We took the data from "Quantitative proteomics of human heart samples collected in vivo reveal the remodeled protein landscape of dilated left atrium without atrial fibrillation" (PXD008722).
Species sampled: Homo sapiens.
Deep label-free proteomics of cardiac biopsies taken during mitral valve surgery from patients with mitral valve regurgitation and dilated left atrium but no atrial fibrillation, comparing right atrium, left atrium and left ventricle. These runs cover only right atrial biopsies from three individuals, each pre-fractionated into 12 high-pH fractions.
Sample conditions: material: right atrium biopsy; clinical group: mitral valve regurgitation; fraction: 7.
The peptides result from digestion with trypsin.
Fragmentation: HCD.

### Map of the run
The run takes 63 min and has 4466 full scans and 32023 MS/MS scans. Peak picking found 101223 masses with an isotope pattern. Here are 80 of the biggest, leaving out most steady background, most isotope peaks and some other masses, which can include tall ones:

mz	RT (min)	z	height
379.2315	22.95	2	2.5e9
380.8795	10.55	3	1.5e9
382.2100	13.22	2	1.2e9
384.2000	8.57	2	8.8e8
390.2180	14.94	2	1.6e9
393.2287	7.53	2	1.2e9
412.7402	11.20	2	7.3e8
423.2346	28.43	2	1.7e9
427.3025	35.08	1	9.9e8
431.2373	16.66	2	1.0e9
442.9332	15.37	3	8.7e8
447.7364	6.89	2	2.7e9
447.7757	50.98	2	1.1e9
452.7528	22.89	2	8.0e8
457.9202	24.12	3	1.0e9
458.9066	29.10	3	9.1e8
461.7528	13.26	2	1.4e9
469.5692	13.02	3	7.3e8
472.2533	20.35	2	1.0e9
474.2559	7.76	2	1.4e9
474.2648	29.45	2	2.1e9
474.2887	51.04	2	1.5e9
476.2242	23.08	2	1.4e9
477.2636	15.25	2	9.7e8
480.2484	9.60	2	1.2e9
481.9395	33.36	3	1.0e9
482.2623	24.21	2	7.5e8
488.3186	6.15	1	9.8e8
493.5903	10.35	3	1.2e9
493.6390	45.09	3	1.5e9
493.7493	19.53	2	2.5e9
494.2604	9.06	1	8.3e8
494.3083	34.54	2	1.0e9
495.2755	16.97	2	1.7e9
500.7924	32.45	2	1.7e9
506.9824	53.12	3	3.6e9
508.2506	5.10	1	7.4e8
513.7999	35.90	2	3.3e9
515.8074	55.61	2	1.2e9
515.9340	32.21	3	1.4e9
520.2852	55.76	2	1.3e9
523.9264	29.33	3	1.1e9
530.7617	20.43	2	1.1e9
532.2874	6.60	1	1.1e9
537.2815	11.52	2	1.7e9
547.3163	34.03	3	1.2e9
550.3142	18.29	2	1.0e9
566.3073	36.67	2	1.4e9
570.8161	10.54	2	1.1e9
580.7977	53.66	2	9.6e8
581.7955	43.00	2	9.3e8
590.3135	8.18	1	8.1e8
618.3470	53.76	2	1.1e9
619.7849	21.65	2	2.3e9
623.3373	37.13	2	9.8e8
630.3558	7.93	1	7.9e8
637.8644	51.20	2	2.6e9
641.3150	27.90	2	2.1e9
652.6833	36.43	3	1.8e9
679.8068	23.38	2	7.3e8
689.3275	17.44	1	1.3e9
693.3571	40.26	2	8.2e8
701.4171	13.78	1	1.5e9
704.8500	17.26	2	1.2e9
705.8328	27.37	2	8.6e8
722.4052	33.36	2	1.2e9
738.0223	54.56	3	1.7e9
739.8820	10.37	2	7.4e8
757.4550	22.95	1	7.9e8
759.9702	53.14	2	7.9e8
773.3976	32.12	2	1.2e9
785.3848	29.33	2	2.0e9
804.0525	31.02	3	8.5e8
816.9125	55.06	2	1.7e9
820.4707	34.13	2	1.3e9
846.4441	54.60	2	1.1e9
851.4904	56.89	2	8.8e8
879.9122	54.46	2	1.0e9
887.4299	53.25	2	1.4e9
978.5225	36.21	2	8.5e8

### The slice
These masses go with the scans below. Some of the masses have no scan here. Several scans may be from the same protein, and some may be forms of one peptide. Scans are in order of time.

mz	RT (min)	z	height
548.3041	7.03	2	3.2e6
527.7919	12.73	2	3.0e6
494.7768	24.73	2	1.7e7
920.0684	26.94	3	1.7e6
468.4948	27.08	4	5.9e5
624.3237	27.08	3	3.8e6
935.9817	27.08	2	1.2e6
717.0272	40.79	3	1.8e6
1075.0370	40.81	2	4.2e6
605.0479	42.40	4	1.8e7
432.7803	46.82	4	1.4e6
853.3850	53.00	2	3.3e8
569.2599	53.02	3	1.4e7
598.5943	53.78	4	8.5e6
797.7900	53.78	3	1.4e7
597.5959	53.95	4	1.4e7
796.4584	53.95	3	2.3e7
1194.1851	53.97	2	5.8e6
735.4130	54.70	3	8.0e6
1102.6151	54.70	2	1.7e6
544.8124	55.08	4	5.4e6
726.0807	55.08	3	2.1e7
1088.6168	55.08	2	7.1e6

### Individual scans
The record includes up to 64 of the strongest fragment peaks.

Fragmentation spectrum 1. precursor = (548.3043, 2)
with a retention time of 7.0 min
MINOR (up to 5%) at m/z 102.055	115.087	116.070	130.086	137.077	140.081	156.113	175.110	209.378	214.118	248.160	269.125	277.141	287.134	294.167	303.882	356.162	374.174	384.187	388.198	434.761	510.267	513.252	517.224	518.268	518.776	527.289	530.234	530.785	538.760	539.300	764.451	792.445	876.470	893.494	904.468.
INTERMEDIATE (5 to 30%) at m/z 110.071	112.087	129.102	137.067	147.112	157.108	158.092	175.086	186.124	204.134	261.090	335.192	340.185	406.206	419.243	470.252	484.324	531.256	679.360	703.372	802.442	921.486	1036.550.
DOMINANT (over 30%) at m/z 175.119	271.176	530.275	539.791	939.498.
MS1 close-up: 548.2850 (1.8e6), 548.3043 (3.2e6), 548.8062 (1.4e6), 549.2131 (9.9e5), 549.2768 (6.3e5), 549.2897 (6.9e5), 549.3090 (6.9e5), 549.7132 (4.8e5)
Proposed sequence: RHVSAQLER
Estimated confidence: 0.99
From: Catenin delta-1 (CTNND1, O60716)
What each peak is:
| m/z | ion |
|---|---|
| 102.055 | E immonium |
| 110.071 | H immonium |
| 112.087 | R-NH3 immonium |
| 157.108 | y1-H2O |
| 158.092 | y1-NH3 |
| 175.119 | y1 |
| 277.141 | b2-NH3 |
| 287.134 | y2-NH3 |
| 294.167 | b2 |
| 340.185 | b6 2+ |
| 470.252 | y8 2+ |
| 527.289 | y4-H2O |
| 539.300 | prec-H2O 2+ |
| 539.791 | prec-NH3 2+ |
| 679.360 | b6 |
| 703.372 | y6 |
| 764.451 | a7 |
| 792.445 | b7 |
| 802.442 | y7 |
| 893.494 | a8 |
| 904.468 | b8-NH3 |
| 921.486 | b8 |
| 939.498 | y8 |

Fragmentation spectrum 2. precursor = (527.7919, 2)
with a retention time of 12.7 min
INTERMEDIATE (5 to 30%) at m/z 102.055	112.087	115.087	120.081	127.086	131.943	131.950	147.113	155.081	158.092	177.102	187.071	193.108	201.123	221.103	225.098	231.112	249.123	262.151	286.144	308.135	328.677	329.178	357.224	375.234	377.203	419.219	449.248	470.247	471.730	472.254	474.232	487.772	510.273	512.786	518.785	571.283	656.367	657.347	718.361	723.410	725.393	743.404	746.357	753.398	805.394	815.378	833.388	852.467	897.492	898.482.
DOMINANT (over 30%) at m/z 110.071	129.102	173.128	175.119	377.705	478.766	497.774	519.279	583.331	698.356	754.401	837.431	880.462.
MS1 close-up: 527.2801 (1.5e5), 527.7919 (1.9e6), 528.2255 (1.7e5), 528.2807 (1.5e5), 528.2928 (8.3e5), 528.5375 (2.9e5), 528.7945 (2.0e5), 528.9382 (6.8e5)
Proposed sequence: SIRDLASHR
Estimated confidence: 0.99
From: Peroxidasin homolog (PXDN, Q92626)
What each peak is:
| m/z | ion |
|---|---|
| 110.071 | H immonium |
| 112.087 | R-NH3 immonium |
| 158.092 | y1-NH3 |
| 173.128 | a2 |
| 175.119 | y1 |
| 201.123 | b2 |
| 225.098 | internal-SH |
| 357.224 | b3 |
| 419.219 | y7-NH3 2+ |
| 470.247 | y4 |
| 472.254 | b4 |
| 518.785 | prec-H2O 2+ |
| 519.279 | prec-NH3 2+ |
| 583.331 | y5 |
| 656.367 | b6 |
| 698.356 | y6 |
| 725.393 | b7-H2O |
| 743.404 | b7 |
| 837.431 | y7-NH3 |
| 852.467 | a8 |
| 880.462 | b8 |

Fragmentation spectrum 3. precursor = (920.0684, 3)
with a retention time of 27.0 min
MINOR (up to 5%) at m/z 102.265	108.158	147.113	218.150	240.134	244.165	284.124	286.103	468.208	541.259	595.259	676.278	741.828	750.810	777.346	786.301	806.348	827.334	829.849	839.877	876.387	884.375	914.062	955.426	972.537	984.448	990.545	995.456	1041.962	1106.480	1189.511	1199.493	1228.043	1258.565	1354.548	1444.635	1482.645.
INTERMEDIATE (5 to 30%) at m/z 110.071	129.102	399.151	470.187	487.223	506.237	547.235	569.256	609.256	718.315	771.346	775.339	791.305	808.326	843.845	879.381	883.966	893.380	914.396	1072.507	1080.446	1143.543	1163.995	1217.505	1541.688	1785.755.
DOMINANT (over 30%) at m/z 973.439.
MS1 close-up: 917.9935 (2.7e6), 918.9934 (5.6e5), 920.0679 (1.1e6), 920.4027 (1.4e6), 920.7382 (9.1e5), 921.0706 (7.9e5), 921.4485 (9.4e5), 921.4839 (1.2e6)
Proposed sequence: SSEKN[+0.9840]EDFAAHPGEDAVPTGPDC[+57.0215]QAK
Estimated confidence: 0.99
From: A-kinase anchor protein 12 (AKAP12, Q02952)
What each peak is:
| m/z | ion |
|---|---|
| 110.071 | H immonium |
| 129.102 | y1-H2O |
| 147.113 | y1 |
| 218.150 | y2 |
| 284.124 | internal-PGE |
| 286.103 | b3-H2O |
| 399.151 | internal-PGED |
| 468.208 | internal-PTGPD |
| 470.187 | internal-PGEDA |
| 487.223 | y9 2+ |
| 506.237 | y4 |
| 547.235 | b5 |
| 569.256 | internal-PGEDAV |
| 609.256 | b11 2+ |
| 676.278 | b6 |
| 718.315 | y6 |
| 750.810 | b14 2+ |
| 771.346 | y15 2+ |
| 775.339 | y7 |
| 791.305 | b7 |
| 808.326 | b15 2+ |
| 839.877 | y16 2+ |
| 843.845 | b16 2+ |
| 876.387 | y8 |
| 884.375 | b17-H2O 2+ |
| 893.380 | b17 2+ |
| 914.062 | prec-H2O 3+ |
| 914.396 | prec-NH3 3+ |
| 955.426 | y9-H2O |
| 973.439 | y9 |
| 984.448 | y19 2+ |
| 1041.962 | y20 2+ |
| 1072.507 | y10 |
| 1080.446 | b10 |
| 1106.480 | y21 2+ |
| 1143.543 | y11 |
| 1163.995 | y22 2+ |
| 1189.511 | a11 |
| 1199.493 | b11-H2O |
| 1217.505 | b11 |
| 1228.043 | y23 2+ |
| 1258.565 | y12 |
| 1354.548 | b13-NH3 |
| 1444.635 | y14 |
| 1541.688 | y15 |
| 1785.755 | b17 |

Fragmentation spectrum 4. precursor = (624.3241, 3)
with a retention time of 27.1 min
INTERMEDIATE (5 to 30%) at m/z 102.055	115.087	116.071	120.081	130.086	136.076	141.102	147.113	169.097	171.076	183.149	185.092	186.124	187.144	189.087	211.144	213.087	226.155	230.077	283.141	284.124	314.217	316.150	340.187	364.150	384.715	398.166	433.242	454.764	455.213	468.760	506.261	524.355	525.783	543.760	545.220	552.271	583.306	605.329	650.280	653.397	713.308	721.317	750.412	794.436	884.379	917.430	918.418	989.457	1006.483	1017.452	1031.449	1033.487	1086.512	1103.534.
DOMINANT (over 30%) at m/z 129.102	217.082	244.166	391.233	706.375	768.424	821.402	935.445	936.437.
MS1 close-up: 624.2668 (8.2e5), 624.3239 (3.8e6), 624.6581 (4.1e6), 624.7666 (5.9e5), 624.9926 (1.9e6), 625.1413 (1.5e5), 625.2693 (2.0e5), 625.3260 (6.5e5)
Proposed sequence: GKKPIEDPANDTVDFPK
Estimated confidence: 0.99
From: Catenin delta-1 (CTNND1, O60716)
What each peak is:
| m/z | ion |
|---|---|
| 102.055 | E immonium |
| 120.081 | F immonium |
| 129.102 | y1-H2O |
| 130.086 | y1-NH3 |
| 147.113 | y1 |
| 169.097 | b2-NH3 |
| 183.149 | internal-PI-CO |
| 185.092 | internal-DP-CO |
| 186.124 | b2 |
| 189.087 | internal-DT-CO |
| 211.144 | internal-PI |
| 213.087 | internal-DP |
| 217.082 | internal-DT |
| 226.155 | y2-H2O |
| 230.077 | internal-ND |
| 244.166 | y2 |
| 283.141 | internal-PAN |
| 284.124 | internal-DPA |
| 314.217 | b3 |
| 316.150 | internal-DTV |
| 340.187 | internal-PIE |
| 384.715 | b7 2+ |
| 391.233 | y3 |
| 398.166 | internal-DPAN |
| 433.242 | b8 2+ |
| 455.213 | internal-PIED |
| 468.760 | b9 2+ |
| 506.261 | y4 |
| 524.355 | b5 |
| 525.783 | b10 2+ |
| 543.760 | y10-NH3 2+ |
| 552.271 | y10 2+ |
| 605.329 | y5 |
| 653.397 | b6 |
| 706.375 | y6 |
| 750.412 | b7-H2O |
| 768.424 | b7 |
| 821.402 | y7 |
| 917.430 | y8-H2O |
| 918.418 | y8-NH3 |
| 935.445 | y8 |
| 989.457 | y9-NH3 |
| 1006.483 | y9 |
| 1086.512 | y10-NH3 |
| 1103.534 | y10 |

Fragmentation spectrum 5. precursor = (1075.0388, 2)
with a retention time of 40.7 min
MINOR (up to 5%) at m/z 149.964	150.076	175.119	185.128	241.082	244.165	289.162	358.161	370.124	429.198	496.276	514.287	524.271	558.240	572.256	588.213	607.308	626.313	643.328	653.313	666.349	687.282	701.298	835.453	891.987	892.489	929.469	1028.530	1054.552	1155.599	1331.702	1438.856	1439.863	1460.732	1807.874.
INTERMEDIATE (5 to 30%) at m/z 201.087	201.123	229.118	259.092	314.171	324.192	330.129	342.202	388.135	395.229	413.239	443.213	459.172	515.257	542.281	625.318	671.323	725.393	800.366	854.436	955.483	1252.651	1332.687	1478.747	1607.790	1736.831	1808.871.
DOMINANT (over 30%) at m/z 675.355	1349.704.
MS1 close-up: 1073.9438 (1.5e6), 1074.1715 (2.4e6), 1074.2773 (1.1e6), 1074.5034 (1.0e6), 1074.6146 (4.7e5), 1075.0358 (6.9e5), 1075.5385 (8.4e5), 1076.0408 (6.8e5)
Proposed sequence: EVIAEEEPPTVTEPLPENR
Estimated confidence: 0.99
From: A-kinase anchor protein 12 (AKAP12, Q02952)
What each peak is:
| m/z | ion |
|---|---|
| 175.119 | y1 |
| 185.128 | internal-IA |
| 201.087 | internal-AE |
| 201.123 | a2 |
| 229.118 | b2 |
| 241.082 | internal-EE-H2O |
| 259.092 | internal-EE |
| 289.162 | y2 |
| 314.171 | internal-IAE |
| 324.192 | b3-H2O |
| 330.129 | internal-AEE |
| 342.202 | b3 |
| 370.124 | internal-EEE-H2O |
| 388.135 | internal-EEE |
| 395.229 | b4-H2O |
| 413.239 | b4 |
| 443.213 | internal-IAEE |
| 459.172 | internal-AEEE |
| 496.276 | internal-PPTVT |
| 514.287 | a5 |
| 515.257 | y4 |
| 524.271 | b5-H2O |
| 542.281 | b5 |
| 625.318 | internal-PPTVTE |
| 643.328 | a6 |
| 653.313 | b6-H2O |
| 666.349 | y12-H2O 2+ |
| 671.323 | b6 |
| 675.355 | y12 2+ |
| 725.393 | y6 |
| 800.366 | b7 |
| 854.436 | y7 |
| 955.483 | y8 |
| 1054.552 | y9 |
| 1155.599 | y10 |
| 1252.651 | y11 |
| 1331.702 | y12-H2O |
| 1332.687 | y12-NH3 |
| 1349.704 | y12 |
| 1460.732 | y13-H2O |
| 1478.747 | y13 |
| 1607.790 | y14 |
| 1736.831 | y15 |
| 1807.874 | y16 |
| 1808.871 | y16 isotope |

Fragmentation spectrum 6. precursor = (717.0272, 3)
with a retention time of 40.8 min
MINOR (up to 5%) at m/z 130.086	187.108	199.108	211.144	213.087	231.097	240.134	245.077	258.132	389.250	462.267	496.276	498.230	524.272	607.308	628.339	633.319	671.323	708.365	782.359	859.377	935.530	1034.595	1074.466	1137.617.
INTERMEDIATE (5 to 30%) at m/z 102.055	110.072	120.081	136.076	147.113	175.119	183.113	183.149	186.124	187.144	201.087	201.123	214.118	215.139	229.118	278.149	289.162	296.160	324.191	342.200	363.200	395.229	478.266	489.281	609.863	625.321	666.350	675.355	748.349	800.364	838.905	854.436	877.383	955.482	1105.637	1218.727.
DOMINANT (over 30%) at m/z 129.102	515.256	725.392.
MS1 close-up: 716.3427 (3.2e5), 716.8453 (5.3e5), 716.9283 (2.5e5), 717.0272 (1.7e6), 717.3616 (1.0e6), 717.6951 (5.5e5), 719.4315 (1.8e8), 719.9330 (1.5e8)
Same neutral mass as scan 5, in a different charge state and at about the same time. The peaks in common include that scan's b7, y1, y2, y4, y6, y7, y8 and y12 2+.
Proposed sequence: EVIAEEEPPTVTEPLPENR
Estimated confidence: 0.99
From: A-kinase anchor protein 12 (AKAP12, Q02952)
What each peak is:
| m/z | ion |
|---|---|
| 102.055 | a1 |
| 175.119 | y1 |
| 183.149 | internal-PL-CO |
| 199.108 | internal-PT |
| 201.087 | internal-AE |
| 201.123 | a2 |
| 211.144 | internal-PL |
| 213.087 | internal-TE-H2O |
| 229.118 | b2 |
| 231.097 | internal-TE |
| 258.132 | y4 2+ |
| 278.149 | internal-PPT-H2O |
| 289.162 | y2 |
| 296.160 | internal-PPT |
| 324.191 | b3-H2O |
| 342.200 | b3 |
| 363.200 | y6 2+ |
| 395.229 | b4-H2O |
| 496.276 | internal-PPTVT |
| 498.230 | y4-NH3 |
| 515.256 | y4 |
| 524.272 | b5-H2O |
| 625.321 | internal-PPTVTE |
| 628.339 | y5 |
| 666.350 | y12-H2O 2+ |
| 671.323 | b6 |
| 675.355 | y12 2+ |
| 708.365 | y6-NH3 |
| 725.392 | y6 |
| 782.359 | b7-H2O |
| 800.364 | b7 |
| 854.436 | y7 |
| 955.482 | y8 |

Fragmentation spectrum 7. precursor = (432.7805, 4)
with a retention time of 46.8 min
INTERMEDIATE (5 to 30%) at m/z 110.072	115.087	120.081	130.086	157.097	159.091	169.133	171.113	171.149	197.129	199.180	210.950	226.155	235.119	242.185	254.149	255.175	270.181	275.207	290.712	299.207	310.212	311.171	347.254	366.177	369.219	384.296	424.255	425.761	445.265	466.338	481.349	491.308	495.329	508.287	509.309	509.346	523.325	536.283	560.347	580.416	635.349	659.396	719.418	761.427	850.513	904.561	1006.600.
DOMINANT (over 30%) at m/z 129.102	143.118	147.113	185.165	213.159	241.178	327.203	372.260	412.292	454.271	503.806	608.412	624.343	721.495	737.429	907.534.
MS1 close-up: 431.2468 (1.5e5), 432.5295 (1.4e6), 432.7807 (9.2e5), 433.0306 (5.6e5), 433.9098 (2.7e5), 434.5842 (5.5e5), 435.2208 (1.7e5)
Proposed sequence: LKGIPVLVGLLDHPKK picked at isotope +1
Estimated confidence: 0.99
From: Catenin delta-1 (CTNND1, O60716)
What each peak is:
| m/z | ion |
|---|---|
| 110.072 | H immonium |
| 129.102 | y1-H2O |
| 130.086 | y1-NH3 |
| 143.118 | internal-GI-CO |
| 147.113 | y1 |
| 157.097 | internal-VG |
| 169.133 | internal-PV-CO |
| 171.113 | internal-GI |
| 185.165 | internal-VL-CO |
| 197.129 | internal-PV |
| 213.159 | internal-VL |
| 226.155 | internal-PK |
| 235.119 | internal-HP |
| 242.185 | b2 |
| 255.175 | b5 2+ |
| 270.181 | internal-LVG |
| 275.207 | y2 |
| 299.207 | b3 |
| 310.212 | internal-IPV |
| 366.177 | internal-LDH |
| 369.219 | y6 2+ |
| 372.260 | y3 |
| 384.296 | a4 |
| 412.292 | b4 |
| 425.761 | y7 2+ |
| 445.265 | y8-H2O 2+ |
| 454.271 | y8 2+ |
| 481.349 | a5 |
| 491.308 | y4-H2O |
| 503.806 | y9 2+ |
| 509.346 | b5 |
| 560.347 | y10 2+ |
| 580.416 | a6 |
| 608.412 | b6 |
| 624.343 | y5 |
| 719.418 | y6-H2O |
| 721.495 | b7 |
| 737.429 | y6 |
| 850.513 | y7 |
| 907.534 | y8 |
| 1006.600 | y9 |

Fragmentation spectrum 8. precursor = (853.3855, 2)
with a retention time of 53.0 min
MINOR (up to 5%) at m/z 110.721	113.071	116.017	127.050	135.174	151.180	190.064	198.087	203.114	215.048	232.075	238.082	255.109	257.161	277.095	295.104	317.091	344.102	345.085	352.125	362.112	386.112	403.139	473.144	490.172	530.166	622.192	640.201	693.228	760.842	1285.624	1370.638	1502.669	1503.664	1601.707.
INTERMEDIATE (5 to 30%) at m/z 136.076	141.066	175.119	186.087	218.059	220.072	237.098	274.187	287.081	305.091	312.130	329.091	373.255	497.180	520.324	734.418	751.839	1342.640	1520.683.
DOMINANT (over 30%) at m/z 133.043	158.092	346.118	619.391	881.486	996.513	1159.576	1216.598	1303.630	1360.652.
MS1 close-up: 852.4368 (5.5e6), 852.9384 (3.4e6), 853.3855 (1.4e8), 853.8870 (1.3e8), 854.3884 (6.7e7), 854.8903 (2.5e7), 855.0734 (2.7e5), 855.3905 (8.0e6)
Proposed sequence: NAC[+57.0215]GSGYDFDVFVVR
Estimated confidence: 0.99
From: NADH dehydrogenase [ubiquinone] flavoprotein 1, mitochondrial (NDUFV1, P49821)
What each peak is:
| m/z | ion |
|---|---|
| 133.043 | C(cam) immonium |
| 136.076 | Y immonium |
| 158.092 | a2 |
| 175.119 | y1 |
| 186.087 | b2 |
| 190.064 | internal-C[+57.0215]G-CO |
| 218.059 | internal-C[+57.0215]G |
| 232.075 | internal-AC[+57.0215] |
| 257.161 | y2-NH3 |
| 274.187 | y2 |
| 287.081 | internal-C[+57.0215]GS-H2O |
| 305.091 | internal-C[+57.0215]GS |
| 329.091 | b3-NH3 |
| 346.118 | b3 |
| 362.112 | internal-C[+57.0215]GSG |
| 373.255 | y3 |
| 386.112 | b4-NH3 |
| 403.139 | b4 |
| 473.144 | b5-NH3 |
| 490.172 | b5 |
| 520.324 | y4 |
| 530.166 | b6-NH3 |
| 619.391 | y5 |
| 693.228 | b7-NH3 |
| 734.418 | y6 |
| 751.839 | y13-H2O 2+ |
| 760.842 | y13 2+ |
| 881.486 | y7 |
| 996.513 | y8 |
| 1159.576 | y9 |
| 1216.598 | y10 |
| 1285.624 | y11-H2O |
| 1303.630 | y11 |
| 1342.640 | y12-H2O |
| 1360.652 | y12 |
| 1502.669 | y13-H2O |
| 1503.664 | y13-NH3 |
| 1520.683 | y13 |

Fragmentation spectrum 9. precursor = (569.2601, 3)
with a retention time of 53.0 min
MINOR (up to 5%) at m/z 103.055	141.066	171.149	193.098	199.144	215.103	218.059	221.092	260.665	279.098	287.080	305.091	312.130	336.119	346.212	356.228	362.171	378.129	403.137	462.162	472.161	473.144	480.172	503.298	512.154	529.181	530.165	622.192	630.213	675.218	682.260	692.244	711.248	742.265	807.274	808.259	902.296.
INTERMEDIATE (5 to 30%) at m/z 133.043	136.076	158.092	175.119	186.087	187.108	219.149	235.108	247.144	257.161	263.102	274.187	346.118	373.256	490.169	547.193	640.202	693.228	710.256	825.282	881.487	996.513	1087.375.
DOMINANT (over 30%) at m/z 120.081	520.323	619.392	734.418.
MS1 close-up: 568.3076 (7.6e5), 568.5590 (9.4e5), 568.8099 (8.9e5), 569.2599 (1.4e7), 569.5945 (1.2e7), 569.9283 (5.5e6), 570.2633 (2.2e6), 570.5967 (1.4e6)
Same neutral mass as scan 8, at another charge and at about the same time. Recurring here: that scan's y1, y2, y3, y4, y5, y6, y7 and y8.
Proposed sequence: NAC[+57.0215]GSGYDFDVFVVR
Estimated confidence: 0.99
From: NADH dehydrogenase [ubiquinone] flavoprotein 1, mitochondrial (NDUFV1, P49821)
What each peak is:
| m/z | ion |
|---|---|
| 120.081 | F immonium |
| 133.043 | C(cam) immonium |
| 136.076 | Y immonium |
| 158.092 | a2 |
| 171.149 | internal-VV-CO |
| 175.119 | y1 |
| 186.087 | b2 |
| 187.108 | internal-DV-CO |
| 193.098 | internal-GY-CO |
| 199.144 | internal-VV |
| 215.103 | internal-DV |
| 218.059 | internal-C[+57.0215]G |
| 219.149 | internal-VF-CO |
| 221.092 | internal-GY |
| 235.108 | internal-DF-CO |
| 247.144 | internal-VF |
| 257.161 | y2-NH3 |
| 260.665 | y4 2+ |
| 263.102 | internal-DF |
| 274.187 | y2 |
| 279.098 | internal-YD |
| 287.080 | internal-C[+57.0215]GS-H2O |
| 305.091 | internal-C[+57.0215]GS |
| 336.119 | internal-GYD |
| 346.118 | b3 |
| 346.212 | internal-VFV |
| 356.228 | y3-NH3 |
| 362.171 | internal-FDV |
| 373.256 | y3 |
| 378.129 | internal-DFD |
| 403.137 | b4 |
| 472.161 | b5-H2O |
| 473.144 | b5-NH3 |
| 490.169 | b5 |
| 503.298 | y4-NH3 |
| 520.323 | y4 |
| 529.181 | b6-H2O |
| 530.165 | b6-NH3 |
| 547.193 | b6 |
| 619.392 | y5 |
| 682.260 | a7 |
| 692.244 | b7-H2O |
| 693.228 | b7-NH3 |
| 710.256 | b7 |
| 734.418 | y6 |
| 807.274 | b8-H2O |
| 808.259 | b8-NH3 |
| 825.282 | b8 |
| 881.487 | y7 |
| 996.513 | y8 |
| 1087.375 | b10 |

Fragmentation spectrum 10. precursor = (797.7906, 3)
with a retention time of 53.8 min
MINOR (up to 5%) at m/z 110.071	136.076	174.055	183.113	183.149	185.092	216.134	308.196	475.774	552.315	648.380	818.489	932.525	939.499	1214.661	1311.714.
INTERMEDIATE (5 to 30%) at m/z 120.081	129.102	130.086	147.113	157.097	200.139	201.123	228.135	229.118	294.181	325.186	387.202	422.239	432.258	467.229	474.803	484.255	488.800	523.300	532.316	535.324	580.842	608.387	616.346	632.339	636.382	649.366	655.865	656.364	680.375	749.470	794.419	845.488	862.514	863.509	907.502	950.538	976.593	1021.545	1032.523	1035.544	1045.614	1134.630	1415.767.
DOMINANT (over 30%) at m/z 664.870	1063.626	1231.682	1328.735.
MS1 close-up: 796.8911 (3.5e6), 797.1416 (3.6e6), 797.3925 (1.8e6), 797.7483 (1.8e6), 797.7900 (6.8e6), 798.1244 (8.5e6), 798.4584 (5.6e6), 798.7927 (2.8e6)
Proposed sequence: SKVAHILNISPPLNLNPVW[+3.9949]FK
Estimated confidence: 0.90
From: Hydroxysteroid dehydrogenase-like protein 2 (HSDL2, Q6YN16)
What each peak is:
| m/z | ion |
|---|---|
| 110.071 | H immonium |
| 120.081 | F immonium |
| 129.102 | y1-H2O |
| 130.086 | y1-NH3 |
| 147.113 | y1 |
| 157.097 | internal-SP-CO |
| 183.113 | internal-IS-H2O |
| 185.092 | internal-SP |
| 200.139 | internal-LN-CO |
| 201.123 | internal-IS |
| 216.134 | b2 |
| 228.135 | internal-LN |
| 294.181 | y2 |
| 308.196 | internal-PPL |
| 325.186 | internal-PLN |
| 387.202 | internal-PVW[+3.9949] |
| 422.239 | internal-PPLN |
| 432.258 | b8 2+ |
| 467.229 | y3-NH3 |
| 484.255 | y3 |
| 488.800 | b9 2+ |
| 523.300 | b5 |
| 532.316 | b10 2+ |
| 535.324 | internal-PPLNL |
| 552.315 | internal-PLNLN |
| 580.842 | b11 2+ |
| 608.387 | a6 |
| 616.346 | y10 2+ |
| 636.382 | b6 |
| 649.366 | internal-PPLNLN |
| 656.364 | y11-NH3 2+ |
| 664.870 | y11 2+ |
| 680.375 | y5 |
| 749.470 | b7 |
| 794.419 | y6 |
| 863.509 | b8 |
| 907.502 | y7 |
| 976.593 | b9 |
| 1021.545 | y8 |
| 1045.614 | b10-H2O |
| 1063.626 | b10 |
| 1134.630 | y9 |
| 1214.661 | y10-NH3 |
| 1231.682 | y10 |
| 1311.714 | y11-NH3 |
| 1328.735 | y11 |
| 1415.767 | y12 |

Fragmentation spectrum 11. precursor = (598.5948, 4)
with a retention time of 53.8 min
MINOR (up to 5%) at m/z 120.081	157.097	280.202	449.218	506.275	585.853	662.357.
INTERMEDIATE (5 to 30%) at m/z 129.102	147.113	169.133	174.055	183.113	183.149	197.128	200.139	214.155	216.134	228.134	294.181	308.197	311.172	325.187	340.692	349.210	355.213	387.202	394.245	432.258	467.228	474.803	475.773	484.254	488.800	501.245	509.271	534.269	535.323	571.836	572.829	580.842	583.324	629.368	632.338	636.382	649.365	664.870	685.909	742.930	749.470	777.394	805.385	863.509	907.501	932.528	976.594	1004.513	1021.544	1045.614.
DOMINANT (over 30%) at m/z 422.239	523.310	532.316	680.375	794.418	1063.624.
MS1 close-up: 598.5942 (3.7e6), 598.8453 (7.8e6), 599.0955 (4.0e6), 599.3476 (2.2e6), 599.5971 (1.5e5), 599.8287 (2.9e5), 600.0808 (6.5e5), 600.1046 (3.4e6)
Same neutral mass as scan 10, at another charge and at about the same time. Shared peaks include scan 10's y1, y2, y3, y5, y6, y7, y8 and y11 2+.
Proposed sequence: SKVAHILNISPPLNLNPVW[+3.9949]FK
Estimated confidence: 0.90
From: Hydroxysteroid dehydrogenase-like protein 2 (HSDL2, Q6YN16)
What each peak is:
| m/z | ion |
|---|---|
| 120.081 | F immonium |
| 129.102 | y1-H2O |
| 147.113 | y1 |
| 169.133 | internal-PV-CO |
| 197.128 | internal-PV |
| 200.139 | internal-LN-CO |
| 216.134 | b2 |
| 228.134 | internal-LN |
| 294.181 | y2 |
| 308.197 | internal-PPL |
| 311.172 | internal-NPV |
| 325.187 | internal-PLN |
| 340.692 | y5 2+ |
| 355.213 | b10 3+ |
| 387.202 | internal-PVW[+3.9949] |
| 422.239 | internal-PPLN |
| 432.258 | b8 2+ |
| 467.228 | y3-NH3 |
| 484.254 | y3 |
| 488.800 | b9 2+ |
| 501.245 | internal-NPVW[+3.9949] |
| 506.275 | b5-NH3 |
| 523.310 | b10-H2O 2+ |
| 532.316 | b10 2+ |
| 534.269 | internal-PVW[+3.9949]F |
| 535.323 | internal-PPLNL |
| 571.836 | b11-H2O 2+ |
| 580.842 | b11 2+ |
| 583.324 | y4 |
| 629.368 | b12 2+ |
| 636.382 | b6 |
| 649.365 | internal-PPLNLN |
| 664.870 | y11 2+ |
| 680.375 | y5 |
| 685.909 | b13 2+ |
| 742.930 | b14 2+ |
| 749.470 | b7 |
| 777.394 | y6-NH3 |
| 794.418 | y6 |
| 863.509 | b8 |
| 907.501 | y7 |
| 976.594 | b9 |
| 1004.513 | y8-NH3 |
| 1021.544 | y8 |
| 1045.614 | b10-H2O |
| 1063.624 | b10 |

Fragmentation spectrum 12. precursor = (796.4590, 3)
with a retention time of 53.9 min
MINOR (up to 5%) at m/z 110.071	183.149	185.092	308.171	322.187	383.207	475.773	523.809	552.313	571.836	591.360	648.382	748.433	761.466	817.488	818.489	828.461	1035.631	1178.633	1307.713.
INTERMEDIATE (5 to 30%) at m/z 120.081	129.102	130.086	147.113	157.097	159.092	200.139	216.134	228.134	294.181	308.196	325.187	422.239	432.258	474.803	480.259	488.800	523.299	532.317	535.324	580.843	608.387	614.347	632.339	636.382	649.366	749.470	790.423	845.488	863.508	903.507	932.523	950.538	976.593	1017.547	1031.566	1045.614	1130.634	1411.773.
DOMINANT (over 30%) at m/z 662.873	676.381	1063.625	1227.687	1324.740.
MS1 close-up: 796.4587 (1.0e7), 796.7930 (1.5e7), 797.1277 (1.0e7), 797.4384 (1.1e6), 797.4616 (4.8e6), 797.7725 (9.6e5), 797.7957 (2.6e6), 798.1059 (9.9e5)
Compared with scan 10, this peptide measures about 3.99 Da lighter. Recurring here: scan 10's b8 2+, b9, b9 2+, b10, b10 2+, b11 2+, y1 and y2. Moved by the same mass: scan 10's y3 to 480.259, y5 to 676.381, y6 to 790.423, y7 to 903.507, y8 to 1017.547.
Proposed sequence: SKVAHILNISPPLNLNPVWFK
Estimated confidence: 0.99
From: Hydroxysteroid dehydrogenase-like protein 2 (HSDL2, Q6YN16)
What each peak is:
| m/z | ion |
|---|---|
| 110.071 | H immonium |
| 120.081 | F immonium |
| 129.102 | y1-H2O |
| 130.086 | y1-NH3 |
| 147.113 | y1 |
| 157.097 | internal-SP-CO |
| 159.092 | W immonium |
| 185.092 | internal-SP |
| 200.139 | internal-LN-CO |
| 216.134 | b2 |
| 228.134 | internal-LN |
| 294.181 | y2 |
| 308.171 | internal-VAH |
| 308.196 | internal-PPL |
| 322.187 | internal-AHI |
| 325.187 | internal-PLN |
| 383.207 | internal-PVW |
| 422.239 | internal-PPLN |
| 432.258 | b8 2+ |
| 480.259 | y3 |
| 488.800 | b9 2+ |
| 523.299 | b5 |
| 532.317 | b10 2+ |
| 535.324 | internal-PPLNL |
| 552.313 | internal-PLNLN |
| 571.836 | b11-H2O 2+ |
| 580.843 | b11 2+ |
| 608.387 | a6 |
| 614.347 | y10 2+ |
| 636.382 | b6 |
| 649.366 | internal-PPLNLN |
| 662.873 | y11 2+ |
| 676.381 | y5 |
| 749.470 | b7 |
| 790.423 | y6 |
| 863.508 | b8 |
| 903.507 | y7 |
| 976.593 | b9 |
| 1017.547 | y8 |
| 1035.631 | a10 |
| 1045.614 | b10-H2O |
| 1063.625 | b10 |
| 1130.634 | y9 |
| 1227.687 | y10 |
| 1307.713 | y11-NH3 |
| 1324.740 | y11 |
| 1411.773 | y12 |

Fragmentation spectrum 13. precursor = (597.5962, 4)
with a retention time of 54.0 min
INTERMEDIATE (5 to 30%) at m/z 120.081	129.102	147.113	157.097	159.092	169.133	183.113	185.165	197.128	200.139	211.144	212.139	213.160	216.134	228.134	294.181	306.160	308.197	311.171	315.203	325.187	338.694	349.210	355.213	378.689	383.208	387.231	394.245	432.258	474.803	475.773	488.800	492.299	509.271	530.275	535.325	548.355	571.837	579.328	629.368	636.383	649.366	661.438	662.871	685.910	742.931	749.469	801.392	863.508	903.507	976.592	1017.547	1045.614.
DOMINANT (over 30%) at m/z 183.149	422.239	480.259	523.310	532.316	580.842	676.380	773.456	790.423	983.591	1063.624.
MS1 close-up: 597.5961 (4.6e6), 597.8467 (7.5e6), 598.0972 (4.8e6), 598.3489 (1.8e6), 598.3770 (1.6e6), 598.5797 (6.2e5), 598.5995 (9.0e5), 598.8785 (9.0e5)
The same neutral mass as scan 12, at another charge and at about the same time. The peaks in common include that scan's y1, y2, y3, y5, y6, y7, y8 and y11 2+.
Proposed sequence: SKVAHILNISPPLNLNPVWFK
Estimated confidence: 0.99
From: Hydroxysteroid dehydrogenase-like protein 2 (HSDL2, Q6YN16)
What each peak is:
| m/z | ion |
|---|---|
| 120.081 | F immonium |
| 129.102 | y1-H2O |
| 147.113 | y1 |
| 159.092 | W immonium |
| 169.133 | internal-PV-CO |
| 183.149 | internal-PL-CO |
| 197.128 | internal-PV |
| 200.139 | internal-LN-CO |
| 211.144 | internal-PL |
| 216.134 | b2 |
| 228.134 | internal-LN |
| 294.181 | y2 |
| 308.197 | internal-PPL |
| 311.171 | internal-NPV |
| 315.203 | b3 |
| 325.187 | internal-PLN |
| 338.694 | y5 2+ |
| 355.213 | b10 3+ |
| 383.208 | internal-PVW |
| 422.239 | internal-PPLN |
| 432.258 | b8 2+ |
| 480.259 | y3 |
| 488.800 | b9 2+ |
| 523.310 | b10-H2O 2+ |
| 530.275 | internal-PVWF |
| 532.316 | b10 2+ |
| 535.325 | internal-PPLNL |
| 571.837 | b11-H2O 2+ |
| 579.328 | y4 |
| 580.842 | b11 2+ |
| 629.368 | b12 2+ |
| 636.383 | b6 |
| 649.366 | internal-PPLNLN |
| 662.871 | y11 2+ |
| 676.380 | y5 |
| 685.910 | b13 2+ |
| 742.931 | b14 2+ |
| 749.469 | b7 |
| 790.423 | y6 |
| 863.508 | b8 |
| 903.507 | y7 |
| 976.592 | b9 |
| 1017.547 | y8 |
| 1045.614 | b10-H2O |
| 1063.624 | b10 |

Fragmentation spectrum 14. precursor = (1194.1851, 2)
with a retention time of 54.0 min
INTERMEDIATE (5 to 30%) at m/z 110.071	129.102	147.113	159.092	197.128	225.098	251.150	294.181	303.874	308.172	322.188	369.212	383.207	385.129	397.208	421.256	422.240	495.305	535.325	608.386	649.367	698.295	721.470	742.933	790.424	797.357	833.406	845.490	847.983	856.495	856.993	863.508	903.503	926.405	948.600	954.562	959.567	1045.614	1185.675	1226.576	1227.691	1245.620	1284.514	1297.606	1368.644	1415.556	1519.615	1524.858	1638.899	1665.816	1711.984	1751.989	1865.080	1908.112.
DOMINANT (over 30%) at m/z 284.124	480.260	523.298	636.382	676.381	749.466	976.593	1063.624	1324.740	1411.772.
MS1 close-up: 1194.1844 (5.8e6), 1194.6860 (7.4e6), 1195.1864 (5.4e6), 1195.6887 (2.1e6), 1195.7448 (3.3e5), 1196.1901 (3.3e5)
The same neutral mass as scan 13, at another charge and at about the same time. Recurring here: scan 13's b10, b14 2+, y1, y2, y3, y5, y6 and y7.
Proposed sequence: SKVAHILNISPPLNLNPVWFK
Estimated confidence: 0.98
From: Hydroxysteroid dehydrogenase-like protein 2 (HSDL2, Q6YN16)
What each peak is:
| m/z | ion |
|---|---|
| 110.071 | H immonium |
| 129.102 | y1-H2O |
| 147.113 | y1 |
| 159.092 | W immonium |
| 197.128 | internal-PV |
| 251.150 | internal-HI |
| 294.181 | y2 |
| 308.172 | internal-VAH |
| 322.188 | internal-AHI |
| 369.212 | b4-NH3 |
| 383.207 | internal-PVW |
| 421.256 | internal-VAHI |
| 422.240 | internal-PPLN |
| 480.260 | y3 |
| 495.305 | a5 |
| 523.298 | b5 |
| 535.325 | internal-PPLNL |
| 608.386 | a6 |
| 636.382 | b6 |
| 649.367 | internal-PPLNLN |
| 676.381 | y5 |
| 721.470 | a7 |
| 742.933 | b14 2+ |
| 749.466 | b7 |
| 790.424 | y6 |
| 847.983 | b16-NH3 2+ |
| 856.495 | b16 2+ |
| 856.993 | b16 2+ isotope |
| 863.508 | b8 |
| 903.503 | y7 |
| 948.600 | a9 |
| 954.562 | b18 2+ |
| 959.567 | b9-NH3 |
| 976.593 | b9 |
| 1045.614 | b10-H2O |
| 1063.624 | b10 |
| 1185.675 | prec-NH3 2+ |
| 1227.691 | y10 |
| 1324.740 | y11 |
| 1411.772 | y12 |
| 1524.858 | y13 |
| 1638.899 | y14 |
| 1711.984 | b16 |
| 1751.989 | y15 |
| 1865.080 | y16 |
| 1908.112 | b18 |

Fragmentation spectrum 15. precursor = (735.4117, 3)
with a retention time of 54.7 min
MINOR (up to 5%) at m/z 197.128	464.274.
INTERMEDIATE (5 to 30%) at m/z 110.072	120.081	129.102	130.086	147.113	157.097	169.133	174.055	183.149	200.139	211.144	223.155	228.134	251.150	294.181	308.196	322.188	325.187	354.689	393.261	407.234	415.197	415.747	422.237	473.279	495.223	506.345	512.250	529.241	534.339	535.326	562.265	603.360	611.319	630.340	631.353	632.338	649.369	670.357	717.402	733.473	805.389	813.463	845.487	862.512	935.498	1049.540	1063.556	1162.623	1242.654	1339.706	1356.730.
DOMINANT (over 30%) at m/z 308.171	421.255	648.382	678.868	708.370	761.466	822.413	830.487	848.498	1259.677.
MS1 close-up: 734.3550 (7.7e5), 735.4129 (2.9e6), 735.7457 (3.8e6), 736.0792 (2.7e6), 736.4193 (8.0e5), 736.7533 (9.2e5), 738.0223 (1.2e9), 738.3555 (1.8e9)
Proposed sequence: VAHILNISPPLNLNPVW[+31.9898]FK
Estimated confidence: 0.90
From: Hydroxysteroid dehydrogenase-like protein 2 (HSDL2, Q6YN16)
What each peak is:
| m/z | ion |
|---|---|
| 110.072 | H immonium |
| 120.081 | F immonium |
| 129.102 | y1-H2O |
| 130.086 | y1-NH3 |
| 147.113 | y1 |
| 169.133 | internal-PV-CO |
| 183.149 | internal-PL-CO |
| 197.128 | internal-PV |
| 200.139 | internal-LN-CO |
| 211.144 | internal-PL |
| 223.155 | internal-HI-CO |
| 228.134 | internal-LN |
| 251.150 | internal-HI |
| 294.181 | y2 |
| 308.171 | b3 |
| 308.196 | internal-PPL |
| 322.188 | internal-AHI |
| 325.187 | internal-PLN |
| 354.689 | y5 2+ |
| 393.261 | a4 |
| 415.197 | internal-PVW[+31.9898] |
| 415.747 | b8-H2O 2+ |
| 421.255 | b4 |
| 422.237 | internal-PPLN |
| 464.274 | b9-H2O 2+ |
| 473.279 | b9 2+ |
| 495.223 | y3-NH3 |
| 506.345 | a5 |
| 512.250 | y3 |
| 529.241 | internal-NPVW[+31.9898] |
| 534.339 | b5 |
| 535.326 | internal-PPLNL |
| 562.265 | internal-PVW[+31.9898]F |
| 611.319 | y4 |
| 630.340 | y10 2+ |
| 631.353 | b6-NH3 |
| 648.382 | b6 |
| 649.369 | internal-PPLNLN |
| 670.357 | y11-NH3 2+ |
| 678.868 | y11 2+ |
| 708.370 | y5 |
| 733.473 | a7 |
| 761.466 | b7 |
| 805.389 | y6-NH3 |
| 822.413 | y6 |
| 830.487 | b8-H2O |
| 848.498 | b8 |
| 935.498 | y7 |
| 1049.540 | y8 |
| 1162.623 | y9 |
| 1242.654 | y10-NH3 |
| 1259.677 | y10 |
| 1339.706 | y11-NH3 |
| 1356.730 | y11 |

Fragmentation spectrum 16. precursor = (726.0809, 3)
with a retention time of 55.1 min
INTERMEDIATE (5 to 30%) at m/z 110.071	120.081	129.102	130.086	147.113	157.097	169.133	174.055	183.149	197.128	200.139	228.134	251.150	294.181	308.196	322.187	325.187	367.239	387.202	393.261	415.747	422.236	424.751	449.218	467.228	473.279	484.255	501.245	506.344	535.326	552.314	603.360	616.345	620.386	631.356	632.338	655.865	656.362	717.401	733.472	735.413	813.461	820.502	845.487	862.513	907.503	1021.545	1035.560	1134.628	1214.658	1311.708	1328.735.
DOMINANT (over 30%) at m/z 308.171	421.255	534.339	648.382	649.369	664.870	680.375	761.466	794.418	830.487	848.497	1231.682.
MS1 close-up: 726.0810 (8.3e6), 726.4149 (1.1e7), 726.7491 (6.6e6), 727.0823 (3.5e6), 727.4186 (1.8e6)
Compared with scan 10, this peptide measures about 215.13 Da lighter. Recurring here: scan 10's y6, y7, y8, y9, y10, y10 2+, y11 and y11 2+. Shifted by that mass: that scan's b5 to 308.171 (b3 here), b6 to 421.255 (b4 here), b7 to 534.339 (b5 here), b8 to 648.382 (b6 here), b9 to 761.466 (b7 here).
Proposed sequence: VAHILNISPPLNLNPVW[+3.9949]FK
Estimated confidence: 0.90
From: Hydroxysteroid dehydrogenase-like protein 2 (HSDL2, Q6YN16)
What each peak is:
| m/z | ion |
|---|---|
| 110.071 | H immonium |
| 120.081 | F immonium |
| 129.102 | y1-H2O |
| 130.086 | y1-NH3 |
| 147.113 | y1 |
| 169.133 | internal-PV-CO |
| 197.128 | internal-PV |
| 200.139 | internal-LN-CO |
| 228.134 | internal-LN |
| 251.150 | internal-HI |
| 294.181 | y2 |
| 308.171 | b3 |
| 308.196 | internal-PPL |
| 322.187 | internal-AHI |
| 325.187 | internal-PLN |
| 387.202 | internal-PVW[+3.9949] |
| 393.261 | a4 |
| 415.747 | b8-H2O 2+ |
| 421.255 | b4 |
| 422.236 | internal-PPLN |
| 424.751 | b8 2+ |
| 467.228 | y3-NH3 |
| 473.279 | b9 2+ |
| 484.255 | y3 |
| 501.245 | internal-NPVW[+3.9949] |
| 506.344 | a5 |
| 534.339 | b5 |
| 535.326 | internal-PPLNL |
| 552.314 | internal-PLNLN |
| 616.345 | y10 2+ |
| 620.386 | a6 |
| 631.356 | b6-NH3 |
| 648.382 | b6 |
| 649.369 | internal-PPLNLN |
| 656.362 | y11-NH3 2+ |
| 664.870 | y11 2+ |
| 680.375 | y5 |
| 733.472 | a7 |
| 761.466 | b7 |
| 794.418 | y6 |
| 820.502 | a8 |
| 830.487 | b8-H2O |
| 848.497 | b8 |
| 907.503 | y7 |
| 1021.545 | y8 |
| 1134.628 | y9 |
| 1214.658 | y10-NH3 |
| 1231.682 | y10 |
| 1311.708 | y11-NH3 |
| 1328.735 | y11 |

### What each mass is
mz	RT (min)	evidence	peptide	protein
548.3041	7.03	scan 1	RHVSAQLER	CTNND1
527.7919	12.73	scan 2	SIRDLASHR	PXDN
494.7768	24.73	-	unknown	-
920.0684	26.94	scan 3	SSEKN[+0.9840]EDFAAHPGEDAVPTGPDC[+57.0215]QAK	AKAP12
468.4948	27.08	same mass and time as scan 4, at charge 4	GKKPIEDPANDTVDFPK	CTNND1
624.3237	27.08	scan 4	GKKPIEDPANDTVDFPK	CTNND1
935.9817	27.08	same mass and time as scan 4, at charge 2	GKKPIEDPANDTVDFPK	CTNND1
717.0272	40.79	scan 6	EVIAEEEPPTVTEPLPENR	AKAP12
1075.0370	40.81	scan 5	EVIAEEEPPTVTEPLPENR	AKAP12
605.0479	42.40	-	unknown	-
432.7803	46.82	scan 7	LKGIPVLVGLLDHPKK picked at isotope +1	CTNND1
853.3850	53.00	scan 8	NAC[+57.0215]GSGYDFDVFVVR	NDUFV1
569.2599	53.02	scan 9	NAC[+57.0215]GSGYDFDVFVVR	NDUFV1
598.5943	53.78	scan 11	SKVAHILNISPPLNLNPVW[+3.9949]FK	HSDL2
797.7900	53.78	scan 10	SKVAHILNISPPLNLNPVW[+3.9949]FK	HSDL2
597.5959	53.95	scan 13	SKVAHILNISPPLNLNPVWFK	HSDL2
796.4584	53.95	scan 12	SKVAHILNISPPLNLNPVWFK	HSDL2
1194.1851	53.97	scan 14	SKVAHILNISPPLNLNPVWFK	HSDL2
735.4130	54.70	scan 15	VAHILNISPPLNLNPVW[+31.9898]FK	HSDL2
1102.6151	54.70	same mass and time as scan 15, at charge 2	VAHILNISPPLNLNPVW[+31.9898]FK	HSDL2
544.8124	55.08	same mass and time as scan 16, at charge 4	VAHILNISPPLNLNPVW[+3.9949]FK	HSDL2
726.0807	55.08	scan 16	VAHILNISPPLNLNPVW[+3.9949]FK	HSDL2
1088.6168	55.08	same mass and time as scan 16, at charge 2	VAHILNISPPLNLNPVW[+3.9949]FK	HSDL2

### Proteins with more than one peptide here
- Scans 1, 4 and 7: 3 peptides of Catenin delta-1 (CTNND1, O60716). These scans cover residues 35-43, 407-422 and 632-648 of its 968 residues.
- Scans 3, 5 and 6: 2 peptides of A-kinase anchor protein 12 (AKAP12, Q02952). These scans cover residues 940-958 and 1457-1482 of its 1782 residues.
- Scans 10, 11, 12, 13, 14, 15 and 16: 2 peptides of Hydroxysteroid dehydrogenase-like protein 2 (HSDL2, Q6YN16). These scans cover residues 143-163 of its 418 residues.